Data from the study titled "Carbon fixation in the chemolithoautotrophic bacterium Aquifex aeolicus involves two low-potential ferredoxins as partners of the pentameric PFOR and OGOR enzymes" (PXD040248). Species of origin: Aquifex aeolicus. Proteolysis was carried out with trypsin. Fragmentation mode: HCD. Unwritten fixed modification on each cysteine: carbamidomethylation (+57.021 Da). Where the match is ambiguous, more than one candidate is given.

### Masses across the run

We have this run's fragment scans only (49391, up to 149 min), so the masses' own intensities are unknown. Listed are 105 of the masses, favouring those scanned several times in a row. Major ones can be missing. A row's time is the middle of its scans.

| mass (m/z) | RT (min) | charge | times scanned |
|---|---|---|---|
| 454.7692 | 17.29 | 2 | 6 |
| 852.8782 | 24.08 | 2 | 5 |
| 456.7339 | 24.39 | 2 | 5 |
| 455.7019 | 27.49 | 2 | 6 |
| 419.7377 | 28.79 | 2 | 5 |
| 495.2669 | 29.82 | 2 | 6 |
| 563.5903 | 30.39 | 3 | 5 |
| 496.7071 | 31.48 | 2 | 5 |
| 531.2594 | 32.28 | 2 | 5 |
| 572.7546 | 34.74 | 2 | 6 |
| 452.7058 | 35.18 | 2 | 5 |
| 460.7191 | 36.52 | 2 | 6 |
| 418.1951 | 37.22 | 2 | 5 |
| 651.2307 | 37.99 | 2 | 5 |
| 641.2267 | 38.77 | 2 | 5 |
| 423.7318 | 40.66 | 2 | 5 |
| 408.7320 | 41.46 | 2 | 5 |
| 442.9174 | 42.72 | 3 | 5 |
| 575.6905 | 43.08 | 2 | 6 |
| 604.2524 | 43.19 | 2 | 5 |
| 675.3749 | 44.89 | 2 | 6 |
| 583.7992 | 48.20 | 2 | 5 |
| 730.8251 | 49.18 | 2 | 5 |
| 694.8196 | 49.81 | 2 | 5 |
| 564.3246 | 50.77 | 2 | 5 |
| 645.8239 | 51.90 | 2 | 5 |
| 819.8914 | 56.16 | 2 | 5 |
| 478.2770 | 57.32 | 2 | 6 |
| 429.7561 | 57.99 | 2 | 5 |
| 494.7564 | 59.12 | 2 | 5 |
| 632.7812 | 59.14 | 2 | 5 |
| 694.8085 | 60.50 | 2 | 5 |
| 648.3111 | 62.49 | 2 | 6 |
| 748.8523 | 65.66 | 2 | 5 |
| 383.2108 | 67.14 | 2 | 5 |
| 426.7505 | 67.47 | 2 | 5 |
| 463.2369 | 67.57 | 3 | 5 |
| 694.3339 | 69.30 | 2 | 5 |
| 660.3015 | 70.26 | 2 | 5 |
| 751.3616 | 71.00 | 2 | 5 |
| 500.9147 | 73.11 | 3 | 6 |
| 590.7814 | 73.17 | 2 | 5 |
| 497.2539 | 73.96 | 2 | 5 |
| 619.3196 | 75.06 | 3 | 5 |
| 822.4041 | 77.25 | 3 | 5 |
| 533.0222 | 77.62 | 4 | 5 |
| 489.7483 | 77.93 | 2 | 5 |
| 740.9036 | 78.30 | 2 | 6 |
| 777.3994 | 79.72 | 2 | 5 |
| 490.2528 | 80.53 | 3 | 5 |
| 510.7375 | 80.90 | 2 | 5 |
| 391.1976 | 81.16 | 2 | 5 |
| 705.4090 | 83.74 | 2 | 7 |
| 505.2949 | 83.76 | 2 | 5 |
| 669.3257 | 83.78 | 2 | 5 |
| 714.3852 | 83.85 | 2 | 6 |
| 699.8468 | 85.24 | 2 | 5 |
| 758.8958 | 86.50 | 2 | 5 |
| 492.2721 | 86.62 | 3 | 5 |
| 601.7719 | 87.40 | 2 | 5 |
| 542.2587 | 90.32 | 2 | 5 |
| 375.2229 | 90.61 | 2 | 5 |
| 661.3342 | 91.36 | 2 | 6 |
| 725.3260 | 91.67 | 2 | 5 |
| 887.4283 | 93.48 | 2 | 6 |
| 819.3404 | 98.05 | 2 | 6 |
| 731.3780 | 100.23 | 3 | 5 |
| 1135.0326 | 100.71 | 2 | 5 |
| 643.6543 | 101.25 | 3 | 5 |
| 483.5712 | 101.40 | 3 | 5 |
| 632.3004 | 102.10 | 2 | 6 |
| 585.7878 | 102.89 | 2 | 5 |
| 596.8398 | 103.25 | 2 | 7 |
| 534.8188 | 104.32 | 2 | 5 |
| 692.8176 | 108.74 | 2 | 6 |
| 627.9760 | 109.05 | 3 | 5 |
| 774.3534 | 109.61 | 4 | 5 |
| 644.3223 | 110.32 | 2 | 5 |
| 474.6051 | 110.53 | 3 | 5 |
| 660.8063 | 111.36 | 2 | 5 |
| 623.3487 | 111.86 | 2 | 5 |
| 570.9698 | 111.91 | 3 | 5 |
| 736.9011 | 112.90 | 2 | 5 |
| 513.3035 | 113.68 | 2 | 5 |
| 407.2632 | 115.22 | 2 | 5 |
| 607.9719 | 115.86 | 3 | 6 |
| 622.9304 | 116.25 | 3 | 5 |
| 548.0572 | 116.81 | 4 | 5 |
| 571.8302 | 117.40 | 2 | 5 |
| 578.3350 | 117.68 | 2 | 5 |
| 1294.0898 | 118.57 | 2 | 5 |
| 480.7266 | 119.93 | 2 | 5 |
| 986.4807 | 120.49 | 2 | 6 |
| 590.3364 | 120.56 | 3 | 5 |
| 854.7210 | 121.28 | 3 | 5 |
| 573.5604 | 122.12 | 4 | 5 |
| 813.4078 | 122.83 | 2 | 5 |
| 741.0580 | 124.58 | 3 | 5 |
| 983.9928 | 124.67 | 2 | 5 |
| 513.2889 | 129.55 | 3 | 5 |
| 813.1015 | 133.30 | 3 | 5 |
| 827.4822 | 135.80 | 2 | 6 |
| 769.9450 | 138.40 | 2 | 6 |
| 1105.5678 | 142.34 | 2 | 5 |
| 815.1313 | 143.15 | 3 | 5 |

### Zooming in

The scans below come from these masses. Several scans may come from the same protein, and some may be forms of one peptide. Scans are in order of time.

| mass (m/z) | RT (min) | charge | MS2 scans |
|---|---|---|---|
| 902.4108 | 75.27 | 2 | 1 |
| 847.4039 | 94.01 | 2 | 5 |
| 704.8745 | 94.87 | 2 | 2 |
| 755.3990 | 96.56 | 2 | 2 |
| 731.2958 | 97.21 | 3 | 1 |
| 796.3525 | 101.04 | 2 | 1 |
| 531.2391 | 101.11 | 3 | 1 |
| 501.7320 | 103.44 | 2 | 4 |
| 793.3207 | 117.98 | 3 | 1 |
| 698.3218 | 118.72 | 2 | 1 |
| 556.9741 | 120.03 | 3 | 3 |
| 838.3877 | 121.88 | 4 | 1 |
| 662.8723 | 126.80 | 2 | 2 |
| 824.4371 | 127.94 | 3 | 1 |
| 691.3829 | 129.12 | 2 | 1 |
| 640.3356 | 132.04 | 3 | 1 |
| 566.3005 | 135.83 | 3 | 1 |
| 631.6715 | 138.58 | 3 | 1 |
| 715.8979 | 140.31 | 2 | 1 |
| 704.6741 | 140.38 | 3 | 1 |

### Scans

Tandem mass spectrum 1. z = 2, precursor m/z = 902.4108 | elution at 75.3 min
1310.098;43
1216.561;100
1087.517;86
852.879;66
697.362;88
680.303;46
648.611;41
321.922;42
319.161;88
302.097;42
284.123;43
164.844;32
Peptide matches:
- VSDEGVEFQDHLQGDK with an M+1 precursor (confidence 90%)
From: Queuine tRNA-ribosyltransferase (tgt, O67331)
Assignments: {"y_3": 319.161, "y_6": 697.362, "y_9": 1087.517, "y_10": 1216.561, "b_3-H2O": 284.123, "int DEG": 302.097}

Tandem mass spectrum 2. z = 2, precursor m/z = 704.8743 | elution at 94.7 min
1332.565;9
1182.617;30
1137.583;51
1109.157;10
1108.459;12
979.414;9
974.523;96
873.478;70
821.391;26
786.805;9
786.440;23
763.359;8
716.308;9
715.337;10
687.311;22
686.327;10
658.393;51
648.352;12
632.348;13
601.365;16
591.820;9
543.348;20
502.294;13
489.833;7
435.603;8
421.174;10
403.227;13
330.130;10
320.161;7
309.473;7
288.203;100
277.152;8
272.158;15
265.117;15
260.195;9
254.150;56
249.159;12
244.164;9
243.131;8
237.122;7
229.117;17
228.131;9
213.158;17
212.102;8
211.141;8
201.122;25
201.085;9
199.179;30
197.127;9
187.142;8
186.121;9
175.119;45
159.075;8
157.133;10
Peptide matches:
- GTLYTSQGVVDIR (confidence 99%)
From: Queuine tRNA-ribosyltransferase (tgt, O67331)
Assignments: {"y_1": 175.119, "y_2": 288.203, "y_3": 403.227, "y_4": 502.294, "y_5": 601.365, "y_6": 658.393, "y_7": 786.440, "y_8": 873.478, "y_9": 974.523, "y_10": 1137.583, "b_2": 159.075, "b_3": 272.158, "b_3-H2O": 254.150, "a_3": 244.164, "int DI-CO": 201.122, "int DI": 229.117, "int YT-CO": 237.122, "int LY-CO": 249.159, "int YT": 265.117, "int LY": 277.152}

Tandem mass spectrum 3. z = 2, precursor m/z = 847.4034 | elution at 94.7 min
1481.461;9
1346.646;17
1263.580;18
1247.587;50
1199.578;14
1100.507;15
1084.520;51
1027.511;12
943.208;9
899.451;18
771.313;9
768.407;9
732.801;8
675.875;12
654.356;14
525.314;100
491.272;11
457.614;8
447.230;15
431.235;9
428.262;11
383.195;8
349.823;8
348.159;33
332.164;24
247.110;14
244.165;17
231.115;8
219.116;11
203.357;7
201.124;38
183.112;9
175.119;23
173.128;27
Peptide matches: unidentified

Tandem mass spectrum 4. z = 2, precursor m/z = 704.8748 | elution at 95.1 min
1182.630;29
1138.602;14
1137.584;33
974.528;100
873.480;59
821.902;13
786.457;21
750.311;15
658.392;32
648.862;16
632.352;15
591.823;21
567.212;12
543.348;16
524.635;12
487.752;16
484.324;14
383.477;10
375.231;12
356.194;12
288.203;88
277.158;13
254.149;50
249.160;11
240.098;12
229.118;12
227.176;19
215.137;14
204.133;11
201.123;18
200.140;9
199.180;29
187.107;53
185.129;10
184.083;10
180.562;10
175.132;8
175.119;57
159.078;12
The same precursor as scan 2 and at about the same time. The peaks in common include scan 2's b_2, y_1, y_2, y_6, y_7, y_8, y_9 and y_10.
Peptide matches:
- GTLYTSQGVVDIR (confidence 99%)
From: Queuine tRNA-ribosyltransferase (tgt, O67331)
Assignments: {"y_1": 175.119, "y_2": 288.203, "y_6": 658.392, "y_7": 786.457, "y_8": 873.480, "y_9": 974.528, "y_10": 1137.584, "b_2": 159.078, "b_3-H2O": 254.149, "int DI-CO": 201.123, "int TL": 215.137, "int DI": 229.118, "int LY-CO": 249.160, "int LY": 277.158}

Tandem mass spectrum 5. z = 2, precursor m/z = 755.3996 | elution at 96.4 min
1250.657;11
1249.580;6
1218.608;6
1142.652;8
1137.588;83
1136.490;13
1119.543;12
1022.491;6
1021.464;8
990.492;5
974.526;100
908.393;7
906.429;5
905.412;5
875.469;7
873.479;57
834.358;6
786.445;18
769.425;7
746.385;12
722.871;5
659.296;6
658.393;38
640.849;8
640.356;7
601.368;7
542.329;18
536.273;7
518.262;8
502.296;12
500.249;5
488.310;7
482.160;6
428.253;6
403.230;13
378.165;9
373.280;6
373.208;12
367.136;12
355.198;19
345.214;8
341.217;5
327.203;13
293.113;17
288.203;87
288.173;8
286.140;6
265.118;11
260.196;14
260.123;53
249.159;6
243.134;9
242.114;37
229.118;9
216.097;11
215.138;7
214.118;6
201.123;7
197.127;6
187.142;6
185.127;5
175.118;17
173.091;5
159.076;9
Against scan 4, this peptide measures about 101.05 Da heavier. Shared peaks include scan 4's y_1, y_2, y_6, y_7, y_8, y_9 and y_10. Moved by the same mass: that scan's b_2 to 260.123 (b_3 here).
Peptide matches:
- TGTLYTSQGVVDIR (confidence 99%)
From: Queuine tRNA-ribosyltransferase (tgt, O67331)
Assignments: {"y_1": 175.118, "y_2": 288.203, "y_3": 403.230, "y_4": 502.296, "y_5": 601.368, "y_6": 658.393, "y_7": 786.445, "y_8": 873.479, "y_9": 974.526, "y_10": 1137.588, "y_11": 1250.657, "b_2": 159.076, "b_3": 260.123, "b_4": 373.208, "b_5": 536.273, "y_7-NH3": 769.425, "b_3-H2O": 242.114, "b_4-H2O": 355.198, "b_5-H2O": 518.262, "b_10-H2O": 990.492, "a_4": 345.214, "precursor-H2O++": 746.385, "int TL-CO": 187.142, "int TL-H2O": 197.127, "int DI-CO": 201.123, "int TL": 215.138, "int SQ": 216.097, "int DI": 229.118, "int YT": 265.118}

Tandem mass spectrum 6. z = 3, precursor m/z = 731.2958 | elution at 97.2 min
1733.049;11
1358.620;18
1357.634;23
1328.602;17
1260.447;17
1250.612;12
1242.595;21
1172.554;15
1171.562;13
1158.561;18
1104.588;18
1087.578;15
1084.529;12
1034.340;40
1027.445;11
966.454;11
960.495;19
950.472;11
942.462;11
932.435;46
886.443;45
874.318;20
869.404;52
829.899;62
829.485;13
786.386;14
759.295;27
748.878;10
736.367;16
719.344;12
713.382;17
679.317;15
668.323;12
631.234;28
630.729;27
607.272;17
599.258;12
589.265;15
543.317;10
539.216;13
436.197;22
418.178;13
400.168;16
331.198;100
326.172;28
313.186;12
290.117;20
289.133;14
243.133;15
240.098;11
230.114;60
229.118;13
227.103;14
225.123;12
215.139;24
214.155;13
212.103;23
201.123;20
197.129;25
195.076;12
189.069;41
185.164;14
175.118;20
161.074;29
Peptide matches:
- KEDFSPLDPECDCYTCR (confidence 99%)
From: Queuine tRNA-ribosyltransferase (tgt, O67331)
Assignments: {"y_1": 175.118, "y_3": 436.197, "y_4": 599.258, "y_5": 759.295, "y_6": 874.318, "y_7": 1034.340, "y_9": 1260.447, "y_9++": 630.729, "b_5": 607.272, "b_8": 932.435, "b_5-H2O": 589.265, "y_9++ 13C": 631.234}

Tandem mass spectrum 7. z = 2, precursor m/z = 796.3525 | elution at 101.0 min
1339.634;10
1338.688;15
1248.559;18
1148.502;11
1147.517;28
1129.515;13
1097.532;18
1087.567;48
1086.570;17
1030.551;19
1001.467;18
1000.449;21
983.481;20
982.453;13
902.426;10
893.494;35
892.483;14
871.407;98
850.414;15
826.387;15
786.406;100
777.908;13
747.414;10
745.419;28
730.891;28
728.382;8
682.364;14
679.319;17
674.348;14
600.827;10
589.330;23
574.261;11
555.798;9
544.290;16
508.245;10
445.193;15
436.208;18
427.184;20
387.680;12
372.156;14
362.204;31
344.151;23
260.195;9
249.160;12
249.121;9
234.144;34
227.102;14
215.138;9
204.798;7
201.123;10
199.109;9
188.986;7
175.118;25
Peptide matches:
- DDLTFEPHEDAFR (confidence 99%)
From: Uncharacterized protein (aq_336, O66668)
Assignments: {"y_1": 175.118, "y_4": 508.245, "y_6++": 387.680, "y_7": 871.407, "y_7++": 436.208, "y_8": 1000.449, "y_9": 1147.517, "y_9++": 574.261, "y_10": 1248.559, "b_4": 445.193, "y_9-H2O": 1129.515, "b_4-H2O": 427.184}

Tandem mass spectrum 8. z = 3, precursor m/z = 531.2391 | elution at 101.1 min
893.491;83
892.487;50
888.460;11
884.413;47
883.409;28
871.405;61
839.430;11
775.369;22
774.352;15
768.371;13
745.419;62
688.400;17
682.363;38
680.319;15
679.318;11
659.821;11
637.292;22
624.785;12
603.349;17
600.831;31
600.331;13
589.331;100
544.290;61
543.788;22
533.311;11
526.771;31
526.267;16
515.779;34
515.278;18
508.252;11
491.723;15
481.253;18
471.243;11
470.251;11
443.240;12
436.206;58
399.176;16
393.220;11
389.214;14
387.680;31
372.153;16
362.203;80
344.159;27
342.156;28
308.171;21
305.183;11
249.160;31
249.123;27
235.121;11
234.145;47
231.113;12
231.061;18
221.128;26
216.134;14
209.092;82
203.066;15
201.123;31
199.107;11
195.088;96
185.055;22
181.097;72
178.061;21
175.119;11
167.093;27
Same neutral mass as scan 7, at another charge and at about the same time. The peaks in common include that scan's y_1, y_4, y_6++, y_7 and y_7++.
Peptide matches:
- DDLTFEPHEDAFR (confidence 99%)
From: Uncharacterized protein (aq_336, O66668)
Assignments: {"y_1": 175.119, "y_3": 393.220, "y_4": 508.252, "y_5": 637.292, "y_6": 774.352, "y_6++": 387.680, "y_7": 871.405, "y_7++": 436.206, "y_10++": 624.785, "b_2": 231.061, "y_8-H2O++": 491.723, "a_2": 203.066}

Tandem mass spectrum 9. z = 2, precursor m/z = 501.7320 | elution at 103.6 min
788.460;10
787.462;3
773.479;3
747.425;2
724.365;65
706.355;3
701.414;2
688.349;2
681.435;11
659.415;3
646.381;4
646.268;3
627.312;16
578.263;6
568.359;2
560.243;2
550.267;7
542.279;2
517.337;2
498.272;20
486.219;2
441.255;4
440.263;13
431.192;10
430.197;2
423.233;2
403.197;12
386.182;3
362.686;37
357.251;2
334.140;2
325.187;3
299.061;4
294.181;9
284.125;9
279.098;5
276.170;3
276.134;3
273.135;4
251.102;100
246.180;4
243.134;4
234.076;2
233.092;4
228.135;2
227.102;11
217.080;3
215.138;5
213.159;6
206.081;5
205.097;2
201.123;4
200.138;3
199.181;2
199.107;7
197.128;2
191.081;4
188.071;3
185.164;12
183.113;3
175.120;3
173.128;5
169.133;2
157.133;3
Peptide matches:
- DYPEGFFK (confidence 99%)
From: Uncharacterized protein (aq_336, O66668)
Assignments: {"y_2": 294.181, "y_3": 441.255, "y_4": 498.272, "y_5": 627.312, "y_6": 724.365, "y_6++": 362.686, "b_2": 279.098, "y_2-H2O": 276.170, "y_6-H2O": 706.355, "a_2": 251.102, "int PE-CO": 199.107, "int GF": 205.097, "int PE": 227.102, "int PEG": 284.125, "int EGF": 334.140, "int PEGF": 431.192, "int PEGFF": 578.263}

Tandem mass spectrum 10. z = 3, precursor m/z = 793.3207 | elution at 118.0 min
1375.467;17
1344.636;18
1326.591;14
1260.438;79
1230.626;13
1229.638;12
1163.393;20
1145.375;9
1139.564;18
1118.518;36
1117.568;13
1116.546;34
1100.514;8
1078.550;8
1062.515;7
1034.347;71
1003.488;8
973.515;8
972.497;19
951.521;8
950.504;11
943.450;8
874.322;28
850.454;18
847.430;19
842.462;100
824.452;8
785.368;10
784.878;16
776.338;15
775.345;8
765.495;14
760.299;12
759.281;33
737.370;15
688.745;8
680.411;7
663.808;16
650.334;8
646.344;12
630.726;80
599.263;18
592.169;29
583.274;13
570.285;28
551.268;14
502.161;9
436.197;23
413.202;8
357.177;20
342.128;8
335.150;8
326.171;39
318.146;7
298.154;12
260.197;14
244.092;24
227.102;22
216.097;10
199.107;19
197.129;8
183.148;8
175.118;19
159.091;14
Relative to scan 6, the neutral mass is about 186.07 Da heavier. The peaks in common include that scan's y_1, y_3, y_4, y_5, y_6, y_7, y_9 and y_9++. Shifted by that mass: scan 6's b_8 to 1118.518 (b_9 here).
Peptide matches:
- WKEDFSPLDPECDCYTCR (confidence 99%)
From: Queuine tRNA-ribosyltransferase (tgt, O67331)
Assignments: {"y_1": 175.118, "y_2": 335.150, "y_3": 436.197, "y_4": 599.263, "y_5": 759.281, "y_6": 874.322, "y_7": 1034.347, "y_8": 1163.393, "y_9": 1260.438, "y_9++": 630.726, "y_10": 1375.467, "b_8": 1003.488, "b_9": 1118.518, "y_8-H2O": 1145.375, "b_2-NH3": 298.154, "b_6-H2O": 775.345, "b_6-NH3": 776.338, "b_9-H2O": 1100.514, "b_11-H2O": 1326.591, "b_11-H2O++": 663.808, "int PE-CO": 199.107, "int PE": 227.102, "int PLD": 326.171, "int DPE": 342.128, "int SPLD": 413.202, "int DPEC": 502.161, "immonium W": 159.091}

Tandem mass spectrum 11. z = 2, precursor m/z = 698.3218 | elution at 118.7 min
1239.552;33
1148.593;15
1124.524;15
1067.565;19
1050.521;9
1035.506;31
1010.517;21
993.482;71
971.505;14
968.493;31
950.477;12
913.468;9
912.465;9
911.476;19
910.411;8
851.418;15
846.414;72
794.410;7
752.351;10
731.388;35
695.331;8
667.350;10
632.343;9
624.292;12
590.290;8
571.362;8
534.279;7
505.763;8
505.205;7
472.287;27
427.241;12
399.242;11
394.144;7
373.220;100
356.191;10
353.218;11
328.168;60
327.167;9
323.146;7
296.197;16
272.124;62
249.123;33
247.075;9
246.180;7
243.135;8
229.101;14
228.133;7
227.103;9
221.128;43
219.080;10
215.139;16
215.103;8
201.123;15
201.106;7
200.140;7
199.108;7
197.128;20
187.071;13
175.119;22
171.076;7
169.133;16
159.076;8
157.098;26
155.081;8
Peptide matches:
- GVDMFDCVVPTR (confidence 99%)
From: Queuine tRNA-ribosyltransferase (tgt, O67331)
Assignments: {"y_1": 175.119, "y_3": 373.220, "y_4": 472.287, "y_5": 571.362, "y_6": 731.388, "y_7": 846.414, "y_8": 993.482, "y_9": 1124.524, "y_10": 1239.552, "b_2": 157.098, "b_3": 272.124, "y_3-NH3": 356.191, "int VP-CO": 169.133, "int VP": 197.128, "int PT": 199.108, "int VD": 215.103, "int DM-CO": 219.080, "int DM": 247.075, "int VVP": 296.197, "int DMF": 394.144}

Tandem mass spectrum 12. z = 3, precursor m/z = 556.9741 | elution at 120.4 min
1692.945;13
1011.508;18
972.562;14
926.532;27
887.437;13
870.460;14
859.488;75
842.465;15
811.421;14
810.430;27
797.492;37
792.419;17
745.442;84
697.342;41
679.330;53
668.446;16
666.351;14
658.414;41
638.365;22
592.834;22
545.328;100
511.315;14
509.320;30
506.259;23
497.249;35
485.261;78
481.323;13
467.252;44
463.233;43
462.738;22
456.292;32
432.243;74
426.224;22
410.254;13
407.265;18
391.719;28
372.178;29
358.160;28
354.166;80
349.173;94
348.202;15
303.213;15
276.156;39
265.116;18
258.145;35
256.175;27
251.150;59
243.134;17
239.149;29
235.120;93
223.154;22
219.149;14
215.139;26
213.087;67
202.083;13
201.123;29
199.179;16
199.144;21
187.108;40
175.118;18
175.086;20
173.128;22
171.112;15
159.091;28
Peptide matches:
- HPHIPDINSLLGVEK (confidence 99%)
From: Uncharacterized protein (aq_336, O66668)
Assignments: {"y_2": 276.156, "y_4": 432.243, "y_5": 545.328, "y_6": 658.414, "y_7": 745.442, "y_8": 859.488, "y_9": 972.562, "y_11++": 592.834, "b_2": 235.120, "b_3": 372.178, "b_4": 485.261, "b_4++": 243.134, "b_6": 697.342, "b_6++": 349.173, "b_7": 810.430, "b_8++": 462.738, "b_9": 1011.508, "b_9++": 506.259, "y_2-H2O": 258.145, "y_8-NH3": 842.465, "b_3-H2O": 354.166, "b_4-H2O": 467.252, "b_6-H2O": 679.330, "b_7-H2O": 792.419, "b_9-H2O++": 497.249, "int LG": 171.112, "int SL-CO": 173.128, "int SL": 201.123, "int NS": 202.083, "int PD": 213.087, "int HI-CO": 223.154, "int HI": 251.150, "int PHI": 348.202, "int HIPD": 463.233}

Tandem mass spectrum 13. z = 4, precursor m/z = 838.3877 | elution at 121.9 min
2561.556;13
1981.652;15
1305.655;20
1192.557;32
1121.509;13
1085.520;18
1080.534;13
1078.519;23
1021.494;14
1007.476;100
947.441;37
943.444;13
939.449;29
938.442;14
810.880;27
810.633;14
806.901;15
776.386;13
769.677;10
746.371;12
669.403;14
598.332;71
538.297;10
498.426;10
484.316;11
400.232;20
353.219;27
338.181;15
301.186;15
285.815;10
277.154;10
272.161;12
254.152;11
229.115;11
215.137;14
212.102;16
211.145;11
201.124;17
Peptide matches: unassigned
Seems to contain ions of: GLTVLNAPGTIDADYR (2+), giving b_3 272.161, y_2 338.181, b_5 484.316, y_9 1007.476, y_10 1078.519, y_11 1192.557

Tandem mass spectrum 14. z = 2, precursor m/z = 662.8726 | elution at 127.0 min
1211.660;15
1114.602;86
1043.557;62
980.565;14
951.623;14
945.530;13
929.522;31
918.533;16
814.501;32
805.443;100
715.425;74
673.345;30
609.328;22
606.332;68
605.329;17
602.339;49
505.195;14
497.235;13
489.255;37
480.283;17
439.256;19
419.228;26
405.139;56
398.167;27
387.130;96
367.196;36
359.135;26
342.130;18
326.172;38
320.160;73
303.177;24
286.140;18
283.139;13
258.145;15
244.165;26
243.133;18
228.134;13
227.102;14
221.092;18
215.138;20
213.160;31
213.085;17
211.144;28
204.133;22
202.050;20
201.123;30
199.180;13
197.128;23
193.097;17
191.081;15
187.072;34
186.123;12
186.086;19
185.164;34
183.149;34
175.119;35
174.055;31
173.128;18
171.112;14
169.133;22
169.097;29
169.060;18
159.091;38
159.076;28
Peptide matches:
- LPANDVLLWGAR (confidence 99%)
From: Uncharacterized protein (aq_336, O66668)
Assignments: {"y_1": 175.119, "y_3": 303.177, "y_4": 489.255, "y_5": 602.339, "y_6": 715.425, "y_7": 814.501, "y_8": 929.522, "y_9": 1043.557, "y_10": 1114.602, "y_11": 1211.660, "y_11++": 606.332, "b_2": 211.144, "a_2": 183.149, "int PAN": 283.139, "int PAND": 398.167, "int PANDV": 497.235, "immonium W": 159.091}

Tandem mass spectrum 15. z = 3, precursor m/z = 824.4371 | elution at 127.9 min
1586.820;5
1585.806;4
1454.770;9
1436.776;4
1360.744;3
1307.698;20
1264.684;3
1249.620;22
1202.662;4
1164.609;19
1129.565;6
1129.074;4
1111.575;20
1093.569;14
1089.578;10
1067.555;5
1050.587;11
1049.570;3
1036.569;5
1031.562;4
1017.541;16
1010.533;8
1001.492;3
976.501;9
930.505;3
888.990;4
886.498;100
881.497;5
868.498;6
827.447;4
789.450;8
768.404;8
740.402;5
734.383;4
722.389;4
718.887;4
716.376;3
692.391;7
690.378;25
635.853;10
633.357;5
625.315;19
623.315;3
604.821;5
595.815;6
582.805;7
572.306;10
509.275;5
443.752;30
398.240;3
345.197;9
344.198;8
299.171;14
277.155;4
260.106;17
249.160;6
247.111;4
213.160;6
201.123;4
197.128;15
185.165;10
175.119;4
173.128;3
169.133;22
Peptide matches:
- IYTPHGVIETPVFMPVGTQGTVK (confidence 99%)
From: Queuine tRNA-ribosyltransferase (tgt, O67331)
Assignments: {"y_6": 633.357, "y_7": 690.378, "y_8": 789.450, "y_9": 886.498, "y_9++": 443.752, "y_10": 1017.541, "y_10++": 509.275, "y_11": 1164.609, "y_11++": 582.805, "y_13": 1360.744, "y_18++": 930.505, "b_2": 277.155, "b_7": 768.404, "b_8": 881.497, "b_9": 1010.533, "b_10": 1111.575, "b_11++": 604.821, "b_12": 1307.698, "b_13": 1454.770, "b_14": 1585.806, "y_9-H2O": 868.498, "y_14-H2O++": 722.389, "y_21-NH3++": 1089.578, "b_10-H2O": 1093.569, "b_11-H2O++": 595.815, "b_13-H2O": 1436.776, "b_13-H2O++": 718.887, "a_2": 249.160, "int PV-CO": 169.133, "int TV-CO": 173.128, "int VI-CO": 185.165, "int PV": 197.128, "int TV": 201.123, "int VI": 213.160, "int PVF": 344.198, "b_14 13C": 1586.820}

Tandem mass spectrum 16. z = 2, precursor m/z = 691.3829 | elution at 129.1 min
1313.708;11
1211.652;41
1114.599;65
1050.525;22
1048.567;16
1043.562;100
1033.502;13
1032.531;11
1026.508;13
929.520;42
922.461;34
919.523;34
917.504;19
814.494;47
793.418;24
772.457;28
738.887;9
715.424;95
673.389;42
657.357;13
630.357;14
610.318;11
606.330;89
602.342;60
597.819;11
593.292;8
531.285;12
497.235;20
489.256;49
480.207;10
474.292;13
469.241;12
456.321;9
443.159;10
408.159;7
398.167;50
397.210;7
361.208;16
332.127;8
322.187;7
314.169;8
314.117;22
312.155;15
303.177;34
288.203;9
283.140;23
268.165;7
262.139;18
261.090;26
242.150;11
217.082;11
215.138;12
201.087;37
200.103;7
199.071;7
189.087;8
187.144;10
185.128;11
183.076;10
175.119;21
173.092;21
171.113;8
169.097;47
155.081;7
Against scan 14, the neutral mass is about 57.02 Da heavier. Shared peaks include that scan's y_5, y_6, y_7, y_8, y_9, y_10, y_11 and y_11++. Shifted by that mass: scan 14's b_2 to 268.165 (b_3 here).
Peptide matches:
- GLPANDVLLWGAR (confidence 99%)
From: Uncharacterized protein (aq_336, O66668)
Assignments: {"y_1": 175.119, "y_3": 303.177, "y_4": 489.256, "y_5": 602.342, "y_6": 715.424, "y_7": 814.494, "y_8": 929.520, "y_9": 1043.562, "y_10": 1114.599, "y_11": 1211.652, "y_11++": 606.330, "b_2": 171.113, "b_3": 268.165, "y_11-NH3++": 597.819, "int PA": 169.097, "int PAN": 283.140, "int PAND": 398.167, "int PANDV": 497.235, "int PANDVL": 610.318}
Probable second peptide in the scan: EAMEFVAQIVDK (2+), giving b_2 201.087, y_2 262.139, b_3 332.127, y_3 361.208, y_4 474.292, y_6 673.389, y_7 772.457, y_8 919.523, y_9 1048.567

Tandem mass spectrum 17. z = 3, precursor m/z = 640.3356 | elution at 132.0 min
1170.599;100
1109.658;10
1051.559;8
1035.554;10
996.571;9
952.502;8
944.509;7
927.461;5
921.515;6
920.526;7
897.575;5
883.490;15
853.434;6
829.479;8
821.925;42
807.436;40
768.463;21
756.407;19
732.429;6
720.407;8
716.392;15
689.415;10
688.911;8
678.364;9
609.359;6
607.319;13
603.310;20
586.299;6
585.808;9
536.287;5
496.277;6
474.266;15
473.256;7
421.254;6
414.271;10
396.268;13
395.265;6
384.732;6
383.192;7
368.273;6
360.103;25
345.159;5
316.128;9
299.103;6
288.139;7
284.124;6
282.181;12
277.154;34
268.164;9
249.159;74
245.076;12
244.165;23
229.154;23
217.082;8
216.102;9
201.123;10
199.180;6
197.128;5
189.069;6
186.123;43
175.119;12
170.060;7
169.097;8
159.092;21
Peptide matches:
- YLMGVGKPEDILEAVER (confidence 99%)
From: Queuine tRNA-ribosyltransferase (tgt, O67331)
Assignments: {"y_1": 175.119, "y_4": 474.266, "y_5": 603.310, "y_6": 716.392, "y_7": 829.479, "y_8": 944.509, "y_10": 1170.599, "y_10++": 585.808, "y_12++": 678.364, "y_14++": 756.407, "y_15++": 821.925, "b_2": 277.154, "a_2": 249.159, "int GK": 186.123, "int MG": 189.069, "int ED-CO": 217.082, "int ED": 245.076, "int MGV": 288.139, "int MGVG": 345.159}

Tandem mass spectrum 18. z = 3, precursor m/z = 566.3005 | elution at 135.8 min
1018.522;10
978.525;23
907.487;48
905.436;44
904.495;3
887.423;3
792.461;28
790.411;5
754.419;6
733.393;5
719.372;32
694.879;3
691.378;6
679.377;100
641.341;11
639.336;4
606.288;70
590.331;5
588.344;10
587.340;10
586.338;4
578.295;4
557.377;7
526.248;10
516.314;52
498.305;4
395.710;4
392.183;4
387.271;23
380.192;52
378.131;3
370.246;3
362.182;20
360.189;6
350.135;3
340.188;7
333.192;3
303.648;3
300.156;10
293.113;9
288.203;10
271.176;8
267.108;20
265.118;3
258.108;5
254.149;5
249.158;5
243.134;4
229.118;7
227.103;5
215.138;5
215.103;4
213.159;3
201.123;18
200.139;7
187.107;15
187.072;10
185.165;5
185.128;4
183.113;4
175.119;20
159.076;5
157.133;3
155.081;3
Peptide matches:
- HEIPELADLYEVLR (confidence 99%)
From: Uncharacterized protein (aq_336, O66668)
Assignments: {"y_1": 175.119, "y_2": 288.203, "y_3": 387.271, "y_4": 516.314, "y_5": 679.377, "y_5++": 340.188, "y_6": 792.461, "y_7": 907.487, "y_8": 978.525, "b_2": 267.108, "b_3": 380.192, "b_5": 606.288, "b_5++": 303.648, "b_6": 719.372, "b_6++": 360.189, "b_7": 790.411, "b_7++": 395.710, "b_8": 905.436, "b_9": 1018.522, "y_2-NH3": 271.176, "y_3-NH3": 370.246, "y_4-H2O": 498.305, "b_3-H2O": 362.182, "b_8-H2O": 887.423, "a_5": 578.295, "a_6": 691.378, "int LA-CO": 157.133, "int AD-CO": 159.076, "int LA": 185.128, "int VL-CO": 185.165, "int AD": 187.072, "int DL-CO": 201.123, "int VL": 213.159, "int EI-CO": 215.138, "int PE": 227.103, "int DL": 229.118, "int EI": 243.134, "int YE-CO": 265.118, "int YE": 293.113, "int LAD": 300.156, "int DLY": 392.183, "int PELAD": 526.248, "int PELADL": 639.336}

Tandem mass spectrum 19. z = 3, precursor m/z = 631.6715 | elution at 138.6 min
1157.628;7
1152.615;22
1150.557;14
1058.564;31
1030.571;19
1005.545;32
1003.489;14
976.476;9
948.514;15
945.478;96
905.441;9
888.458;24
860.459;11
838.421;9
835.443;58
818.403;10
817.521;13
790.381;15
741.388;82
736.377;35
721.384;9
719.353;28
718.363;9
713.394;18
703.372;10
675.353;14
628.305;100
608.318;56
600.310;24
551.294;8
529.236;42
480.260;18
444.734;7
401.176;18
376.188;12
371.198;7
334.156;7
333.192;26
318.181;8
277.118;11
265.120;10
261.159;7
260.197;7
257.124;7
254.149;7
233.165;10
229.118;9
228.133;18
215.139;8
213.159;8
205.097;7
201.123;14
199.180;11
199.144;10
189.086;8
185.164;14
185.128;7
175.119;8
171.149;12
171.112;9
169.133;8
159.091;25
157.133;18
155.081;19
Peptide matches:
- REDQVLFGIVQGAFWK (confidence 99%)
From: Queuine tRNA-ribosyltransferase (tgt, O67331)
Assignments: {"y_2": 333.192, "y_3": 480.260, "y_4": 551.294, "y_5": 608.318, "y_6": 736.377, "y_7": 835.443, "y_9": 1005.545, "y_10": 1152.615, "b_3": 401.176, "b_4": 529.236, "b_4++": 265.120, "b_5": 628.305, "b_6": 741.388, "b_6++": 371.198, "b_7": 888.458, "b_7++": 444.734, "b_8": 945.478, "b_9": 1058.564, "b_10": 1157.628, "y_6-NH3": 719.353, "a_5": 600.310, "a_6": 713.394, "a_7": 860.459, "a_9": 1030.571, "int GI": 171.112, "int VL-CO": 185.164, "int FG": 205.097, "int VL": 213.159, "int QV": 228.133, "int LF-CO": 233.165, "int QGA": 257.124, "int LF": 261.159, "int LFG": 318.181, "int FW": 334.156, "immonium W": 159.091}

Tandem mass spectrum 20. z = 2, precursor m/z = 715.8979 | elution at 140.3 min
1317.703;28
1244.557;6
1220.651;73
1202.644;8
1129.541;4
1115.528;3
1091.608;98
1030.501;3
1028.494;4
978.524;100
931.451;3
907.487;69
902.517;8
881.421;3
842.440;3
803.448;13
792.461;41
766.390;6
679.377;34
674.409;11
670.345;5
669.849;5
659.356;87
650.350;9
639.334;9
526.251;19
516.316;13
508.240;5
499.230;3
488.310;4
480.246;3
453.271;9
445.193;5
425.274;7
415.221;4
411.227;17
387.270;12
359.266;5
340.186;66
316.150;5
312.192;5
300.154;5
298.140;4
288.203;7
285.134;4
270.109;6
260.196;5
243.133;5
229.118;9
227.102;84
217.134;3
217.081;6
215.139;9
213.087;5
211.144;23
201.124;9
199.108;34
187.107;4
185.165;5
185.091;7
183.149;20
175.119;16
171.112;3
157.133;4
Compared with scan 18, the neutral mass is about 266.10 Da lighter. Recurring here: scan 18's y_1, y_2, y_3, y_4, y_5, y_6, y_7 and y_8. Shifted by that mass: scan 18's b_5 to 340.186 (b_3 here), b_6 to 453.271 (b_4 here), b_8 to 639.334 (b_6 here).
Peptide matches:
- IPELADLYEVLR (confidence 99%)
From: Uncharacterized protein (aq_336, O66668)
Assignments: {"y_1": 175.119, "y_2": 288.203, "y_3": 387.270, "y_4": 516.316, "y_5": 679.377, "y_6": 792.461, "y_7": 907.487, "y_8": 978.524, "y_9": 1091.608, "y_10": 1220.651, "y_11": 1317.703, "y_11++": 659.356, "b_2": 211.144, "b_3": 340.186, "b_4": 453.271, "b_6": 639.334, "y_10-H2O": 1202.644, "y_11-H2O++": 650.350, "a_2": 183.149, "a_3": 312.192, "a_4": 425.274, "int PE-CO": 199.108, "int DL-CO": 201.124, "int EL-CO": 215.139, "int PE": 227.102, "int DL": 229.118, "int EL": 243.133, "int LAD": 300.154, "int PELA": 411.227, "int PELAD": 526.251}

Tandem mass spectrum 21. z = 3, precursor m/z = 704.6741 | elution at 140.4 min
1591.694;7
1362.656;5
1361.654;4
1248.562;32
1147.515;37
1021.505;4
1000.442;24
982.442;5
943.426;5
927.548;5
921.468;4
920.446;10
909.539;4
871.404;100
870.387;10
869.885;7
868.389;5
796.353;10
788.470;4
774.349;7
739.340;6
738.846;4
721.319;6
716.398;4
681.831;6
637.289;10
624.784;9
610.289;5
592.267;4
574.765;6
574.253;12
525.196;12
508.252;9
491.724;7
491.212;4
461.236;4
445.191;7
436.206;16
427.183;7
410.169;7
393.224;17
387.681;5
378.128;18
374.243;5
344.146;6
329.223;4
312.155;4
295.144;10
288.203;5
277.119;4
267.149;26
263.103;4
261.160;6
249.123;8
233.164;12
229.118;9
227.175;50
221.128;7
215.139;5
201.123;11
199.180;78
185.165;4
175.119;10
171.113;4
Compared with scan 8, the neutral mass is about 520.30 Da heavier. Recurring here: scan 8's y_3, y_4, y_5, y_6, y_6++, y_7, y_7++ and y_10++.
Peptide matches:
- ILFFDDLTFEPHEDAFR (confidence 99%)
From: Uncharacterized protein (aq_336, O66668)
Assignments: {"y_1": 175.119, "y_3": 393.224, "y_4": 508.252, "y_5": 637.289, "y_6": 774.349, "y_6++": 387.681, "y_7": 871.404, "y_7++": 436.206, "y_8": 1000.442, "y_9": 1147.515, "y_9++": 574.253, "y_10": 1248.562, "y_10++": 624.784, "y_11": 1361.654, "y_12++": 738.846, "y_13": 1591.694, "y_13++": 796.353, "y_14++": 869.885, "y_15++": 943.426, "b_2": 227.175, "b_3": 374.243, "y_8-H2O": 982.442, "y_8-H2O++": 491.724, "a_2": 199.180, "int DL-CO": 201.123, "int LT": 215.139, "int TF-CO": 221.128, "int DL": 229.118, "int LF-CO": 233.164, "int TF": 249.123, "int LF": 261.160, "int FD": 263.103, "int FF-CO": 267.149, "int FE": 277.119, "int FF": 295.144, "int DDL": 344.146, "int FDD": 378.128, "int FFD": 410.169, "int DDLT": 445.191, "int FDDL": 491.212, "int FFDD": 525.196, "y_14++ 13C": 870.387, "y_11 13C": 1362.656}

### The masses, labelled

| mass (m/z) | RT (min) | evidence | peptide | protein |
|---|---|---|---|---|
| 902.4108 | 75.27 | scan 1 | VSDEGVEFQDHLQGDK with an M+1 precursor | tgt |
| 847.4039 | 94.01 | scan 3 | unassigned | - |
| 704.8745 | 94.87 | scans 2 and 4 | GTLYTSQGVVDIR | tgt |
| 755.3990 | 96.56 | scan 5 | TGTLYTSQGVVDIR | tgt |
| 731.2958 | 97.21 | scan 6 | KEDFSPLDPECDCYTCR | tgt |
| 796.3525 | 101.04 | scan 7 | DDLTFEPHEDAFR | Uncharacterized protein (O66668) |
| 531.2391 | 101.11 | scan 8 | DDLTFEPHEDAFR | Uncharacterized protein (O66668) |
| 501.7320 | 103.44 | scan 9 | DYPEGFFK | Uncharacterized protein (O66668) |
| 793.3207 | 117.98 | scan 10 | WKEDFSPLDPECDCYTCR | tgt |
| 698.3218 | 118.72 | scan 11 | GVDMFDCVVPTR | tgt |
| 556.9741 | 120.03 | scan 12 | HPHIPDINSLLGVEK | Uncharacterized protein (O66668) |
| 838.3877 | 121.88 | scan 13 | unassigned | - |
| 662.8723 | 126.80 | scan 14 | LPANDVLLWGAR | Uncharacterized protein (O66668) |
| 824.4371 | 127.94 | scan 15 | IYTPHGVIETPVFMPVGTQGTVK | tgt |
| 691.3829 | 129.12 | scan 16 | GLPANDVLLWGAR | Uncharacterized protein (O66668) |
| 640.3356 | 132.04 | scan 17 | YLMGVGKPEDILEAVER | tgt |
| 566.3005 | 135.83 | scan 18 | HEIPELADLYEVLR | Uncharacterized protein (O66668) |
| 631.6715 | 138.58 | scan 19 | REDQVLFGIVQGAFWK | tgt |
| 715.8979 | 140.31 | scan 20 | IPELADLYEVLR | Uncharacterized protein (O66668) |
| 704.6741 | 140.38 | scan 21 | ILFFDDLTFEPHEDAFR | Uncharacterized protein (O66668) |

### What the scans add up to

- Scans 1, 2, 4, 5, 6, 10, 11, 15, 17 and 19: 9 peptides of Queuine tRNA-ribosyltransferase (tgt, O67331). These scans cover residues 18-40, 113-128, 184-199, 251-279, 283-296 and 300-317 of its 378 residues.
- Scans 7, 8, 9, 12, 14, 16, 18, 20 and 21: 8 peptides of Uncharacterized protein (aq_336, O66668). These scans cover residues 19-26, 43-57, 72-84, 112-125 and 132-148 of its 196 residues.